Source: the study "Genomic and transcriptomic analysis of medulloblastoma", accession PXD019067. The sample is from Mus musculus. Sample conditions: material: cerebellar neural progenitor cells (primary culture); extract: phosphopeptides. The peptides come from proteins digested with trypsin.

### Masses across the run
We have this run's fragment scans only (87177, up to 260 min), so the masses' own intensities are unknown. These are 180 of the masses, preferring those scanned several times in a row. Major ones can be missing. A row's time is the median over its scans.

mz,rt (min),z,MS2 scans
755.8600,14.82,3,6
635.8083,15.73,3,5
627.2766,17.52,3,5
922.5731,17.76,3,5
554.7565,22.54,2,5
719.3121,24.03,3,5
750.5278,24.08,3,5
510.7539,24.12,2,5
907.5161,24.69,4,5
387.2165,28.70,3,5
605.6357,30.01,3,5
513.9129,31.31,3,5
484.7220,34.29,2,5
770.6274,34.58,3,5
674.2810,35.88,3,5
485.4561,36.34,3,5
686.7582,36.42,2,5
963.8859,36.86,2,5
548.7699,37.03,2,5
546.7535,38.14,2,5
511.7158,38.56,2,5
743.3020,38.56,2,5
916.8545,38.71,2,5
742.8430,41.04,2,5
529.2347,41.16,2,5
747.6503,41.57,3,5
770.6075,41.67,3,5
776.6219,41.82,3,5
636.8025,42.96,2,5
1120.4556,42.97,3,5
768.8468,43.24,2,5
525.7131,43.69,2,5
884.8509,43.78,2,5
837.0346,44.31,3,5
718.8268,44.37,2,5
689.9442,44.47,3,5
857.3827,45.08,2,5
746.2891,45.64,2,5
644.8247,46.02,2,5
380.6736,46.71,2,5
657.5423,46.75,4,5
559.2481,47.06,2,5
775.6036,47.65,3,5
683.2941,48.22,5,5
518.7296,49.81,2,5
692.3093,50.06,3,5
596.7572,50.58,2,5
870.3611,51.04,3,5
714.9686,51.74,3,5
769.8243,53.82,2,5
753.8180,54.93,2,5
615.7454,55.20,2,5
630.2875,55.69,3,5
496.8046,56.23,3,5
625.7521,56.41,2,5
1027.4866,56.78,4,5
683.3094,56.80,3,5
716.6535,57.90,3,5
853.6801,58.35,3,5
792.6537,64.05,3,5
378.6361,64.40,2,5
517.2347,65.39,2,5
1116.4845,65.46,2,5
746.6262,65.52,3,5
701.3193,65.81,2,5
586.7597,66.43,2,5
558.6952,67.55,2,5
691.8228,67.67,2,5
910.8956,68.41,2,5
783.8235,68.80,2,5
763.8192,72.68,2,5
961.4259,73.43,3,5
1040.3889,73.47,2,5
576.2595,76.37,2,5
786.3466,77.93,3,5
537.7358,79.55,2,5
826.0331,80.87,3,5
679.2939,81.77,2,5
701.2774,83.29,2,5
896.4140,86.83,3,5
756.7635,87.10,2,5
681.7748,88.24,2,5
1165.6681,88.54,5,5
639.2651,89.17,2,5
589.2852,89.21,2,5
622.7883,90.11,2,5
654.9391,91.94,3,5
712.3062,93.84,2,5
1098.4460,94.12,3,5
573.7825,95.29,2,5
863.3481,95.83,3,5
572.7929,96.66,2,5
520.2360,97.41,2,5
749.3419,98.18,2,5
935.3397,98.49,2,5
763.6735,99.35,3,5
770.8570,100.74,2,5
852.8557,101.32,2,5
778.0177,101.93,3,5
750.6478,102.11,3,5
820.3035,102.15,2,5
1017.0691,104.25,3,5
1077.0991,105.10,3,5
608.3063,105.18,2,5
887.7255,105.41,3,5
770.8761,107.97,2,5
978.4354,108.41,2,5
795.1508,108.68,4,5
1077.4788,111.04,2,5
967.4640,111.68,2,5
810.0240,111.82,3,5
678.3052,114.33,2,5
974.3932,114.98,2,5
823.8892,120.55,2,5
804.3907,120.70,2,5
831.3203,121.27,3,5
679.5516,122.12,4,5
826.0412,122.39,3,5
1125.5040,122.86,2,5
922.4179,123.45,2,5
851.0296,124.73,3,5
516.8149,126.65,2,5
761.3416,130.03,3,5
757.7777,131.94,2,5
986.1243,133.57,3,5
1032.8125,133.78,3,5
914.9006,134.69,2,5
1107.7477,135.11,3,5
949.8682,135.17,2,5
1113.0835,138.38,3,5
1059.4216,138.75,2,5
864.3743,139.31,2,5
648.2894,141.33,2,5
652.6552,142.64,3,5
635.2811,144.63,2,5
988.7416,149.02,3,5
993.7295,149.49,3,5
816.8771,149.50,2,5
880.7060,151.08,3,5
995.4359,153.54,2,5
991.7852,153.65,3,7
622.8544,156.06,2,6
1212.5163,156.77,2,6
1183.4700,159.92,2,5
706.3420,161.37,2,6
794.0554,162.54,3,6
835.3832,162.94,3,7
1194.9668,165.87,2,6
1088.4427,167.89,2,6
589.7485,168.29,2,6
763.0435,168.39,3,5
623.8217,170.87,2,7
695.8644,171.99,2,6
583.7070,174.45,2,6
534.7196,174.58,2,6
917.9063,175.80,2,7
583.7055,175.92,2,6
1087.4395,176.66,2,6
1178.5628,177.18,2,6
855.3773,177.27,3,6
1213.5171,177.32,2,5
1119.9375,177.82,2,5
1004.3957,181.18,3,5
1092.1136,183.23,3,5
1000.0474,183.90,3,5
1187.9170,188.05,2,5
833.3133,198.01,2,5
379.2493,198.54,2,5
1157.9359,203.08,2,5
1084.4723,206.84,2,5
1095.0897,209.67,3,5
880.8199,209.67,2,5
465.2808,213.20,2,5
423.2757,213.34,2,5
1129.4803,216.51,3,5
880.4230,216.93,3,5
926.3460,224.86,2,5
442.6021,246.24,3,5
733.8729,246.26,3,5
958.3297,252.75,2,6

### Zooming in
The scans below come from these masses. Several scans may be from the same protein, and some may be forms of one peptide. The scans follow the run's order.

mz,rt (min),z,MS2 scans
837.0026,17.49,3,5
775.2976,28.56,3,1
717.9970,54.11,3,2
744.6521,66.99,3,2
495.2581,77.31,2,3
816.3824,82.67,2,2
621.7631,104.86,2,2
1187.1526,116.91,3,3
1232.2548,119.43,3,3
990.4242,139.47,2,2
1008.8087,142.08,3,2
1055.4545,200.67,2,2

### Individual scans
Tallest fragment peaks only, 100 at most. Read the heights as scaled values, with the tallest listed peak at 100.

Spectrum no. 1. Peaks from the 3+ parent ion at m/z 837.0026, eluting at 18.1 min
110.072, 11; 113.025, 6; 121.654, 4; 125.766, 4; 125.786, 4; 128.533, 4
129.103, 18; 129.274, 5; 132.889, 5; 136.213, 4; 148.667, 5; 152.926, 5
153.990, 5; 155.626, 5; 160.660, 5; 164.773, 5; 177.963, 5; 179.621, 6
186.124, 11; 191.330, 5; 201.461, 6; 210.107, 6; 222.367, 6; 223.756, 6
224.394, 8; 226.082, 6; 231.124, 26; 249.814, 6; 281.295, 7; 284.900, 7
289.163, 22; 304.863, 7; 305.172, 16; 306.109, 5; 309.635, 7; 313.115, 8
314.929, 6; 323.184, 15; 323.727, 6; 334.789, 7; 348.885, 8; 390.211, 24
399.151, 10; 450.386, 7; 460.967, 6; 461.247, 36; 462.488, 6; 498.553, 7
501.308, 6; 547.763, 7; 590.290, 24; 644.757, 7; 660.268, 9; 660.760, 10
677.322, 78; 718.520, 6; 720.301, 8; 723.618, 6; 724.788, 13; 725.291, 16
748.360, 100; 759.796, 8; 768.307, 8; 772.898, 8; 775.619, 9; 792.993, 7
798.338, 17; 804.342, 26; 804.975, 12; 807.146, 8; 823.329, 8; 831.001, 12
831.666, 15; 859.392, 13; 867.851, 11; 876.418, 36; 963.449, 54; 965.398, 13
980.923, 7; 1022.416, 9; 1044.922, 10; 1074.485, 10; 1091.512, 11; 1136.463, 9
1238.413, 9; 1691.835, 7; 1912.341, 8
Best hit: GKHPDGEEDGNS[+79.9663]DQSQASEATGGR, probability 99%
Ions assigned: y3+ +GGR at 289.163, y4+ +T at 390.211, y5+ +A at 461.247, y5++ at 231.124, y6+ +E at 590.290, y7+ +S at 677.322, y8+ +A at 748.360, y9+ +Q at 876.418, y10+ +S at 963.449, y11+ +Q at 1091.512, b2+ +GK at 186.124, b3+ +H at 323.184, b9+ at 965.398, b10+ +G at 1022.416, b11+ +N at 1136.463, y9-NH3+ at 859.392, y11-NH3+ at 1074.485, y21-H3PO4++ at 1044.922, b3-H2O+ at 305.172, b13-H3PO4++ at 660.760, b14-H3PO4++ at 724.788, b15-H3PO4++ at 768.307, b17-H3PO4++ at 867.851, p-H3PO4+++ at 804.342, p-H2O+++ at 831.001, int(PDGE) at 399.151, immonium H at 110.072, b14-H3PO4++ M+1 at 725.291

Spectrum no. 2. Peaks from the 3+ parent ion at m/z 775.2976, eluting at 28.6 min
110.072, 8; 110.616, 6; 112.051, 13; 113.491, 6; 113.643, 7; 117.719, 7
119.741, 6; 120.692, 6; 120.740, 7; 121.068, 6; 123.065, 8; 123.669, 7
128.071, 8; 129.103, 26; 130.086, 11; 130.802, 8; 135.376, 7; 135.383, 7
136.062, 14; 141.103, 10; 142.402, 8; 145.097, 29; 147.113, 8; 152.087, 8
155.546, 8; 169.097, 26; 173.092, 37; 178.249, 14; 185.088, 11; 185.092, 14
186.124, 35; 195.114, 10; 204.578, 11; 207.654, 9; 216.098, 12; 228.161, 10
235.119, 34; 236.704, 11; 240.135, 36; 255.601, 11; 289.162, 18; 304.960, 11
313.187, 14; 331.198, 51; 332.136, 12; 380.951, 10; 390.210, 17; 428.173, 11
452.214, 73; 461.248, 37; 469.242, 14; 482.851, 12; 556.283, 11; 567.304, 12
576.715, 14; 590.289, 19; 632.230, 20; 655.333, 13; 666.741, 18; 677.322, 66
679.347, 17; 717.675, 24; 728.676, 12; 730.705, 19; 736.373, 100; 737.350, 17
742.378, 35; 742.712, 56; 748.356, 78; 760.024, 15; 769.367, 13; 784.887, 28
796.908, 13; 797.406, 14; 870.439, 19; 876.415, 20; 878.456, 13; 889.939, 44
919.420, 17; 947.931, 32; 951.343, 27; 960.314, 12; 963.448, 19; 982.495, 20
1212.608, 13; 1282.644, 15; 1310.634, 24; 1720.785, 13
Relative to scan 1, the neutral mass is about 185.12 Da lighter. Shared peaks include that scan's y3+, y4+, y5+, y6+, y7+, y8+, y9+ and y10+. Moved by the same mass: scan 1's b11+ to 951.343 (b9+ here).
Best hit: HPDGEEDGNS[+79.9663]DQSQASEATGGR, probability 90%
Ions assigned: y3+ +GGR at 289.162, y4+ +T at 390.210, y5+ +A at 461.248, y6+ +E at 590.289, y7+ +S at 677.322, y8+ +A at 748.356, y9+ +Q at 876.415, y10+ +S at 963.448, b2+ +HP at 235.119, b9+ at 951.343, b3-H2O+ at 332.136, b12-H3PO4++ at 632.230, int(TGG) at 216.098, immonium H at 110.072

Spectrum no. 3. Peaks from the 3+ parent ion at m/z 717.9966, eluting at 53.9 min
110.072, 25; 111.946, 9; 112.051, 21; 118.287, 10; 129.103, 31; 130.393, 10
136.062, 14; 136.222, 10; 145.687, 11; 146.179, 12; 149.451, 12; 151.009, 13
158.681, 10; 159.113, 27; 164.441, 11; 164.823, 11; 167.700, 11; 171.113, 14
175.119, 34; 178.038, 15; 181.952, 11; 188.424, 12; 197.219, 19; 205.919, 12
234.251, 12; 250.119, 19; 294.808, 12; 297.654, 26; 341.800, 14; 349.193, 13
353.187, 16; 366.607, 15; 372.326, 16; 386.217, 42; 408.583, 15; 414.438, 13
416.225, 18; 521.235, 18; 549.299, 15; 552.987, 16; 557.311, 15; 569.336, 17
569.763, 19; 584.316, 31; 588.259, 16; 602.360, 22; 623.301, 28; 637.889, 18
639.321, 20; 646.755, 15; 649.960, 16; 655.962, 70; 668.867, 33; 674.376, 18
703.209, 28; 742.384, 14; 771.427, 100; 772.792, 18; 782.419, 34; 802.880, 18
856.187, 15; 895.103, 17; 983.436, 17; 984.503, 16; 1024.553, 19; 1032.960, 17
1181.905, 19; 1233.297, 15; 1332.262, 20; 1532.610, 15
Best hit: SVPTETSEGS[+79.9663]PGATPPPHAPR, probability 55% or SVPTETS[+79.9663]EGSPGATPPPHAPR, probability 10% or S[+79.9663]VPTETSEGSPGATPPPHAPR, probability 5% or SVPT[+79.9663]ETSEGSPGATPPPHAPR, probability 5%
Ions assigned for the first candidate: y1+ +R at 175.119, y6+ at 674.376, y7+ +P at 771.427, y7++ at 386.217, y11++ at 549.299, y19++ at 983.436, y19+++ at 655.962, y20++ +V at 1032.960, a2+ at 159.113, immonium H at 110.072

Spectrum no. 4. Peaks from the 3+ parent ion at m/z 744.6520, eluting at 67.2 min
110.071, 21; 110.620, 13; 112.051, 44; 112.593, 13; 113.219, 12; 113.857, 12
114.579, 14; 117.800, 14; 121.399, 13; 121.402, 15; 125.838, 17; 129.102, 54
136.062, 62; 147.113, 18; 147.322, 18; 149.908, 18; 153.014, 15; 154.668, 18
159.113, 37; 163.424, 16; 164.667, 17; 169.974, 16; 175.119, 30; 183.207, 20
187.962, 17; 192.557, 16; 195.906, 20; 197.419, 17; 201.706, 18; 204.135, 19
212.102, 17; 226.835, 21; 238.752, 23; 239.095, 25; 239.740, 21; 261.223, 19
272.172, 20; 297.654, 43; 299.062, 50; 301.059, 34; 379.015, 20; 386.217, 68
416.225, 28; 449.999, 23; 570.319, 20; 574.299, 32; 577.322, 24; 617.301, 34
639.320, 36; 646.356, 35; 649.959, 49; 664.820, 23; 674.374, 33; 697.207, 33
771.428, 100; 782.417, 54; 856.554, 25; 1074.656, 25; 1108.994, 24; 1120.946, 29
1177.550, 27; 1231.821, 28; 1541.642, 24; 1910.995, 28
Best hit: SVPTETSEGS[+79.9663]PGAT[+79.9663]PPPHAPR, probability 35% or S[+79.9663]VPTETSEGSPGAT[+79.9663]PPPHAPR, probability 15% or SVPTETS[+79.9663]EGSPGAT[+79.9663]PPPHAPR, probability 10% or SVPT[+79.9663]ETSEGSPGAT[+79.9663]PPPHAPR, probability 5%
Ions assigned for the first candidate: y1+ +R at 175.119, y2+ +P at 272.172, y5+ +PHA at 577.322, y6+ +P at 674.374, y7+ +P at 771.428, y7++ at 386.217, y11+ at 1177.550, a2+ at 159.113, immonium H at 110.071

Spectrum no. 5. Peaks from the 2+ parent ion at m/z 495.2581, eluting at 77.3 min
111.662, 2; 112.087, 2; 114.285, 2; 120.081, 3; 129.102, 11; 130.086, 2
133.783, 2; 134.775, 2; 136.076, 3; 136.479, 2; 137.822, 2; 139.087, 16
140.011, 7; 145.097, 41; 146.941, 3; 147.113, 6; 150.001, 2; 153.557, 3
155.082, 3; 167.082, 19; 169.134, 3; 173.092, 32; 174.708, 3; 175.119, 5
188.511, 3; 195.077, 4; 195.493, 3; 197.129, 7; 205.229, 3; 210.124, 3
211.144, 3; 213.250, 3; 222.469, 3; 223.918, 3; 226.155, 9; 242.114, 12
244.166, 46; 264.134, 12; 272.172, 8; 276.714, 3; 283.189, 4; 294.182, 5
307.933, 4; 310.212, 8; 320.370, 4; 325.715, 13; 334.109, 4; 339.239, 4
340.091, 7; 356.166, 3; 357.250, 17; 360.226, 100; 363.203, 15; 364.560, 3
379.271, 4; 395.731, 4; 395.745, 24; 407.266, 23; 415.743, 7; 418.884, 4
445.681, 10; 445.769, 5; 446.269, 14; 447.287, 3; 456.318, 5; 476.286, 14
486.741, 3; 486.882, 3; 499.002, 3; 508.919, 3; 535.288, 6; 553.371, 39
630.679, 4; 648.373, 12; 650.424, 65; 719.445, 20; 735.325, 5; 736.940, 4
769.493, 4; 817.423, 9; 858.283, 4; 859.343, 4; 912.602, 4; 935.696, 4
Best hit: TAS[+79.9663]PPVLPK, probability 99%
Ions assigned: y1+ +K at 147.113, y2+ +P at 244.166, y3+ +L at 357.250, y4+ +V at 456.318, y5+ +P at 553.371, y6+ +P at 650.424, y6++ at 325.715, y7+ +S[+79.9663] at 817.423, b2+ +TA at 173.092, b3+ +S[+79.9663] at 340.091, y1-H2O+ at 129.102, y1-NH3+ at 130.086, y2-H2O+ at 226.155, y3-H2O+ at 339.239, y7-H3PO4+ at 719.445, y7-H3PO4++ at 360.226, y8-H3PO4++ at 395.745, b2-H2O+ at 155.082, b3-H3PO4+ at 242.114, b6-H3PO4+ at 535.288, b7-H3PO4+ at 648.373, a2+ at 145.097, p-H3PO4++ at 446.269, p-NH3++ at 486.741, int(PV-CO) at 169.134, int(PV) at 197.129, int(LP) at 211.144, int(PPV) at 294.182, int(PVL) at 310.212, int(PPVL) at 407.266

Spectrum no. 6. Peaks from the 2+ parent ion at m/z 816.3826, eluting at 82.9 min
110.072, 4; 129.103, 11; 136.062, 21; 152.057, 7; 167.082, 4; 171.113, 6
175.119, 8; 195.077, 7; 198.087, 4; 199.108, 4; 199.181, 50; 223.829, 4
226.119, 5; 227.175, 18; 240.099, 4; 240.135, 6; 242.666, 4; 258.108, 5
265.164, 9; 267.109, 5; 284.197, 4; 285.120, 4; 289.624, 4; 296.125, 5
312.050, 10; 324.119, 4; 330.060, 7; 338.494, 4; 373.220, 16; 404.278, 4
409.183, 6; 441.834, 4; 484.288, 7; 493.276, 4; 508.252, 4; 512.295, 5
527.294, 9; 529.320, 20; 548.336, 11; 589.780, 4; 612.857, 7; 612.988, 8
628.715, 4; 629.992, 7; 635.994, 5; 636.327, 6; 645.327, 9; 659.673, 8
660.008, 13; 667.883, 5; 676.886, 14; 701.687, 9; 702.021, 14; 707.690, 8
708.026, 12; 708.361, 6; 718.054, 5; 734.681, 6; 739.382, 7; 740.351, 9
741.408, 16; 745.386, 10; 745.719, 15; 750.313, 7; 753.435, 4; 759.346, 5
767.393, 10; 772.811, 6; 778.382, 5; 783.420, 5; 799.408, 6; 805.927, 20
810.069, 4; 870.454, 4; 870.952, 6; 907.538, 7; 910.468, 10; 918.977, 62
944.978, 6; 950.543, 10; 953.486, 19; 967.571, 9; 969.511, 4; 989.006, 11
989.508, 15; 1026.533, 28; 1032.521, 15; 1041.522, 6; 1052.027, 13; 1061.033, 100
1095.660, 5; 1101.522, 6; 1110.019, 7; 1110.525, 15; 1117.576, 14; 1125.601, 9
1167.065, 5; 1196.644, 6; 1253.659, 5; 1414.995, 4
Best hit: NS[+79.9663]PGAVGGLSNAPGTPR, probability 90%
Ions assigned: y1+ +R at 175.119, y3+ +TP at 373.220, y5+ +PG at 527.294, y8+ +SNA at 799.408, y10+ +GL at 969.511, y11+ +G at 1026.533, y12+ +V at 1125.601, y13+ +A at 1196.644, y14+ +G at 1253.659, b5-H3PO4+ at 409.183, b6-H3PO4+ at 508.252, p-H3PO4++ at 767.393

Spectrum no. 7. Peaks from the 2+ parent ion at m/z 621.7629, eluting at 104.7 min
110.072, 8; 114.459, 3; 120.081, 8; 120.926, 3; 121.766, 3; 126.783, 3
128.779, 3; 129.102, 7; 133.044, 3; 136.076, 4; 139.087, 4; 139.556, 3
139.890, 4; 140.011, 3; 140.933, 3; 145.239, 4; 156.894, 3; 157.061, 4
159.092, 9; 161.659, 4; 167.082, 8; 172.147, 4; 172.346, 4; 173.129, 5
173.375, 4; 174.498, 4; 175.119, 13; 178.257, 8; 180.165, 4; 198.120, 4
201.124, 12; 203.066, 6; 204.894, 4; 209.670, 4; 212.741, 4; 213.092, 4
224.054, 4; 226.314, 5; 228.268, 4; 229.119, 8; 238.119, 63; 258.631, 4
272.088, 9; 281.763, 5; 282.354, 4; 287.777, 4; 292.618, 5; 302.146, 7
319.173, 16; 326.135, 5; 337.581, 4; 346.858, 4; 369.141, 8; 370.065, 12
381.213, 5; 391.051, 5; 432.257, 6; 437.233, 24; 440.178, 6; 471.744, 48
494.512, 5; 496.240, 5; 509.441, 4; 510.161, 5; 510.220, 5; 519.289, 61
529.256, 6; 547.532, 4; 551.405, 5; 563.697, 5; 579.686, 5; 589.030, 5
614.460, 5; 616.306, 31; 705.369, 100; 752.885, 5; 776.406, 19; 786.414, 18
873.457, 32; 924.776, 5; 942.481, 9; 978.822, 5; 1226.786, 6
Best hit: SDS[+79.9663]PAWSLSGR, probability 99%
Ions assigned: y1+ +R at 175.119, y3+ +SG at 319.173, y4+ +L at 432.257, y5+ +S at 519.289, y6+ +W at 705.369, y7+ +A at 776.406, y8+ +P at 873.457, y8++ at 437.233, b2+ +SD at 203.066, b3+ +S[+79.9663] at 370.065, y3-NH3+ at 302.146, y9-H3PO4+ at 942.481, y9-H3PO4++ at 471.744, y10-H3PO4++ at 529.256, b3-H3PO4+ at 272.088, b4-H3PO4+ at 369.141, b5-H3PO4+ at 440.178, int(SL-CO) at 173.129, int(SL) at 201.124, immonium W at 159.092

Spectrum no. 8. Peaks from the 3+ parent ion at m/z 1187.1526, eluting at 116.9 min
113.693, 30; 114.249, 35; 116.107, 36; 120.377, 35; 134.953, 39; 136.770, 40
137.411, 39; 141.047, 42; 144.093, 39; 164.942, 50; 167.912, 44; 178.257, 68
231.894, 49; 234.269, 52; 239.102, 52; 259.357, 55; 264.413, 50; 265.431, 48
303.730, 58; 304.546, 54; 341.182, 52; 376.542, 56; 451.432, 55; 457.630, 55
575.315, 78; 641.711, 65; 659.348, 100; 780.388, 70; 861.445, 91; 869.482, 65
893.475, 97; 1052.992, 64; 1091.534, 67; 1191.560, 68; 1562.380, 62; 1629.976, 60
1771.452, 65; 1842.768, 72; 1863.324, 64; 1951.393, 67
Best hit: KPDPENVLGEEES[+79.9663]C[+57.0215]DDQDMEATESAQNNVTK, probability 55%
Ions assigned: y5+ at 575.315, y8+ +SAQ at 861.445, y10+ +TE at 1091.534, b3+ +KPD at 341.182, b7+ at 780.388, b8+ +L at 893.475, b11-NH3+ at 1191.560

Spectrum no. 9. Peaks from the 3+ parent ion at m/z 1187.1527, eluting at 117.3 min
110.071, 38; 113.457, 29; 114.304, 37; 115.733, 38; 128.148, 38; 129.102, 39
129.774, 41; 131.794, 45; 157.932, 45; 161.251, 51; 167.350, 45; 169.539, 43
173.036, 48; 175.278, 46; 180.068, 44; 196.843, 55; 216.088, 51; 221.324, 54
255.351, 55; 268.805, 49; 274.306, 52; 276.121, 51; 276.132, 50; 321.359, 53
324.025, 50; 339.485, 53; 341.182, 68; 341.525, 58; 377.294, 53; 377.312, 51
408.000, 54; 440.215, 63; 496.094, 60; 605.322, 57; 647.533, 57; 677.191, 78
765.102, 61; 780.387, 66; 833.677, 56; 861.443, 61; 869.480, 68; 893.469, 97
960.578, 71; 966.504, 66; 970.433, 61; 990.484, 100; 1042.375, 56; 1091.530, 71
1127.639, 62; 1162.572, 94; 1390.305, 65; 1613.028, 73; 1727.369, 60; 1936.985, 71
Best hit: KPDPENVLGEEES[+79.9663]C[+57.0215]DDQDMEATESAQNNVTK, probability 60%
Ions assigned: y8+ at 861.443, y9+ +E at 990.484, y10+ +T at 1091.530, y11+ +A at 1162.572, b3+ +KPD at 341.182, b7+ at 780.387, b8+ +L at 893.469, y1-H2O+ at 129.102

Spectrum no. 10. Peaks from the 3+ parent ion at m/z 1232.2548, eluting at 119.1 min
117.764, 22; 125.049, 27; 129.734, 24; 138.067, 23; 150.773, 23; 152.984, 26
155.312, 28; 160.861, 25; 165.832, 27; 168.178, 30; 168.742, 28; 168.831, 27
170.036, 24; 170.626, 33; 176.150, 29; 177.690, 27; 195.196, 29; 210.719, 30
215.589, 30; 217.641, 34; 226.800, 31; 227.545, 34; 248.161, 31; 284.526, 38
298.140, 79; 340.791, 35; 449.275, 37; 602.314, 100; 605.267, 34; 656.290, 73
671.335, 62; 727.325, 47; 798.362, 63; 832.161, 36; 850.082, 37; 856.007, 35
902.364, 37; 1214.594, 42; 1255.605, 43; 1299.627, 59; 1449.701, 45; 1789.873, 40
Best hit: APEASEAAATQASPTTQLSETQVLATENKS[+79.9663]PAADTK, probability 90%
Ions assigned: y2+ +TK at 248.161, y6+ at 602.314, y23++ at 1255.605, b3+ +APE at 298.140, b7+ at 656.290, b8+ +A at 727.325, b9+ +A at 798.362, y7-H3PO4+ at 671.335, y12-H3PO4+ at 1214.594

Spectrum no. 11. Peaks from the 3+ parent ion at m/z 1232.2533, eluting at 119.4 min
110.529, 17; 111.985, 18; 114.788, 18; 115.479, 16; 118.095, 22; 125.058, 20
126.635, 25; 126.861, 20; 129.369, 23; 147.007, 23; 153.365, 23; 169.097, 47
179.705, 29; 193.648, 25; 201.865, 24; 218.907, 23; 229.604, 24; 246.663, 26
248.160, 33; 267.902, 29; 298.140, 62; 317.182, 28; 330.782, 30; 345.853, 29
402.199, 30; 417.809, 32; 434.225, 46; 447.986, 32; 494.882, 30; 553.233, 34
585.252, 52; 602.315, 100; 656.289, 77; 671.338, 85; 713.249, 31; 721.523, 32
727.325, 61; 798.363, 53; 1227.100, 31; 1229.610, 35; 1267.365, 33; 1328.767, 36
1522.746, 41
Same precursor as scan 10 and at about the same time. The peaks in common include scan 10's b3+, b7+, b8+, b9+, y2+ and y6+.
Best hit: APEASEAAATQASPTTQLSETQVLATENKS[+79.9663]PAADTK, probability 85%
Ions assigned: y2+ +TK at 248.160, y4+ +AD at 434.225, y6+ +PA at 602.315, b2+ +AP at 169.097, b3+ +E at 298.140, b6+ +ASE at 585.252, b7+ +A at 656.289, b8+ +A at 727.325, b9+ +A at 798.363, y7-H3PO4+ at 671.338

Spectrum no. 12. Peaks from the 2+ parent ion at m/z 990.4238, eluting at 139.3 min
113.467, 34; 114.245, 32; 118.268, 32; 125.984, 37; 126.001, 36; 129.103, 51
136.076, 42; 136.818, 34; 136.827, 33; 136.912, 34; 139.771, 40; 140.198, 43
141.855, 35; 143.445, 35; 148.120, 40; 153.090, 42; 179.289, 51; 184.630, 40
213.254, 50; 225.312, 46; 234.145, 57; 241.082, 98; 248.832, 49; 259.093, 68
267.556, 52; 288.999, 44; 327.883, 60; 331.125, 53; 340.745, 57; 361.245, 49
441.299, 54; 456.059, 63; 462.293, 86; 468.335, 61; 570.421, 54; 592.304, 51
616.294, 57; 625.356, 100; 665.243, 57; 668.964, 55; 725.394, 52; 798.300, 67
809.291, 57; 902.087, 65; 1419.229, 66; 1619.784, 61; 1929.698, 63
Best hit: EEELNDS[+79.9663]SEELYTTIK, probability 50% or EEELNDSS[+79.9663]EELYTTIK, probability 40%
Ions assigned for the first candidate: y3+ +TIK at 361.245, y4+ +T at 462.293, y5+ +Y at 625.356, b2+ +EE at 259.093, y1-H2O+ at 129.103, b2-H2O+ at 241.082, immonium Y at 136.076

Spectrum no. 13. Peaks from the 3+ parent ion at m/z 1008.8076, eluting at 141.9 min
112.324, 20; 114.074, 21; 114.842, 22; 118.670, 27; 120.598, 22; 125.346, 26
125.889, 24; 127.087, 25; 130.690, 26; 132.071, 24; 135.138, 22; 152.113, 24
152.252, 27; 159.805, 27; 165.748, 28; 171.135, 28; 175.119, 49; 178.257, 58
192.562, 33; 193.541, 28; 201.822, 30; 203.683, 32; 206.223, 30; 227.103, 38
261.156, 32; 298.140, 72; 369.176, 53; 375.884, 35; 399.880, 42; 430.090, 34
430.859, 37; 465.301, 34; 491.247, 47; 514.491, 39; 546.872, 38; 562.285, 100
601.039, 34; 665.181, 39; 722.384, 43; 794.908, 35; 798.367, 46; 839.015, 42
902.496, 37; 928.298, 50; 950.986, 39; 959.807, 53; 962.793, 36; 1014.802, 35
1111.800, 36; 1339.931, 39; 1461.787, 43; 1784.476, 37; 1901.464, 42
Best hit: APEASEAAATQASPTTQLS[+79.9663]ETQVLATENK, probability 50% or APEASEAAATQAS[+79.9663]PTTQLSETQVLATENK, probability 30%
Ions assigned for the first candidate: y2+ +NK at 261.156, y4+ +TE at 491.247, y5+ +A at 562.285, y8+ +QVL at 902.496, b3+ +APE at 298.140, b4+ +A at 369.176, b9+ at 798.367

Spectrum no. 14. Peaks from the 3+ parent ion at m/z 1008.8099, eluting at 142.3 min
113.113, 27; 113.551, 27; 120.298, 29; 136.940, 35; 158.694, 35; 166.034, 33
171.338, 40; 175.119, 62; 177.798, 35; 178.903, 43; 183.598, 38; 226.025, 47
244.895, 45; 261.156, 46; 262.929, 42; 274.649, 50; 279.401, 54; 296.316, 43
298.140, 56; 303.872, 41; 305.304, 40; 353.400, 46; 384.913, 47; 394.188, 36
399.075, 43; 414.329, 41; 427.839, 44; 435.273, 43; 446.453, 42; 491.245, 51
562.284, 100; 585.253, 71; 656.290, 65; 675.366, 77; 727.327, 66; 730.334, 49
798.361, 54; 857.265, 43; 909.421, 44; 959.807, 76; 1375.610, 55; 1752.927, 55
Best hit: APEASEAAATQASPTTQLS[+79.9663]ETQVLATENK, probability 40% or APEASEAAATQAS[+79.9663]PTTQLSETQVLATENK, probability 25% or APEASEAAATQASPTTQLSET[+79.9663]QVLATENK, probability 15%
Ions assigned for the first candidate: y2+ +NK at 261.156, y4+ +TE at 491.245, y5+ +A at 562.284, y6+ +L at 675.366, b3+ +APE at 298.140, b6+ +ASE at 585.253, b7+ +A at 656.290, b8+ +A at 727.327, b9+ +A at 798.361

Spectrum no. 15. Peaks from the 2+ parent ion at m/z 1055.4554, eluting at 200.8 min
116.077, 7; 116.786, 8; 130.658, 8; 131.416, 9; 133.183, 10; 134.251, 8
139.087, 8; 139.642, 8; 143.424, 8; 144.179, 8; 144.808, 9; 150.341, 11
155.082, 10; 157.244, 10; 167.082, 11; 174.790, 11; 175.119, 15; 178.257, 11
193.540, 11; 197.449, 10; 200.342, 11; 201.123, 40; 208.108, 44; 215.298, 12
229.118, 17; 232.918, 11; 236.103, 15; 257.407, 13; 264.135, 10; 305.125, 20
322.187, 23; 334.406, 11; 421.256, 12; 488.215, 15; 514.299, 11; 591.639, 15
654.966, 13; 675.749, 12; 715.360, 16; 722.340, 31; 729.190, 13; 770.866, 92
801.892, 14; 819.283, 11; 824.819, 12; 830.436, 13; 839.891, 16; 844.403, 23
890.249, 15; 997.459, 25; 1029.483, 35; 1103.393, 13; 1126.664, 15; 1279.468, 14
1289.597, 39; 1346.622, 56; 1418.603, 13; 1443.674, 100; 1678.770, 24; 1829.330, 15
Best hit: DLSSS[+79.9663]PPGPYGQEMYVFR, probability 60% or DLSS[+79.9663]SPPGPYGQEMYVFR, probability 25% or DLS[+79.9663]SSPPGPYGQEMYVFR, probability 15%
Ions assigned for the first candidate: y1+ +R at 175.119, y2+ +F at 322.187, y3+ +V at 421.256, y5+ +MY at 715.360, y6+ +E at 844.403, y8+ +GQ at 1029.483, y10+ +PY at 1289.597, y11+ +G at 1346.622, y12+ +P at 1443.674, y12++ at 722.340, y13++ +P at 770.866, b2+ +DL at 229.118, a2+ at 201.123, int(PG) at 155.082

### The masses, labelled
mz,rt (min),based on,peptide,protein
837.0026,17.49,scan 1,GKHPDGEEDGNS[+79.9663]DQSQASEATGGR,Maged2
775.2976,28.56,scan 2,HPDGEEDGNS[+79.9663]DQSQASEATGGR,Maged2
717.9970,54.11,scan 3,SVPTETSEGS[+79.9663]PGATPPPHAPR (uncertain),"Prdm2, if the peptide is right"
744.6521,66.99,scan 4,SVPTETSEGS[+79.9663]PGAT[+79.9663]PPPHAPR (only a guess),"Prdm2, if the peptide is right"
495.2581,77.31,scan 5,TAS[+79.9663]PPVLPK,Prdm2
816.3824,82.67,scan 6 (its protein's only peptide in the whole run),NS[+79.9663]PGAVGGLSNAPGTPR,Ssbp4 (rests on one peptide)
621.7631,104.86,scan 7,SDS[+79.9663]PAWSLSGR,Prdm2
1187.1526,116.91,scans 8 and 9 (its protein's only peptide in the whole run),KPDPENVLGEEES[+79.9663]C[+57.0215]DDQDMEATESAQNNVTK (uncertain),"Mfsd11, if the peptide is right (rests on one peptide)"
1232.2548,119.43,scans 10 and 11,APEASEAAATQASPTTQLSETQVLATENKS[+79.9663]PAADTK,Maged2
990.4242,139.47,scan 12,EEELNDS[+79.9663]SEELYTTIK (site uncertain),Prdm2
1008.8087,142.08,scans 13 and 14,APEASEAAATQASPTTQLS[+79.9663]ETQVLATENK (only a guess),"Maged2, if the peptide is right"
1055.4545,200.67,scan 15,DLSSS[+79.9663]PPGPYGQEMYVFR (site uncertain),Prkab2

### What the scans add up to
- Scans 1, 2, 10, 11 and 14: 4 peptides of Melanoma-associated antigen D1 (Maged2, Q9ER67). These scans cover residues 72-107 and 180-203 of its 616 residues. Scan 13 may belong here too.
- Scans 5, 7 and 12: 3 peptides of PR domain zinc finger protein 2 (Prdm2, A2A7B5). These scans cover residues 636-644, 775-785 and 1250-1265 of its 1709 residues. Scans 3 and 4 may belong here too.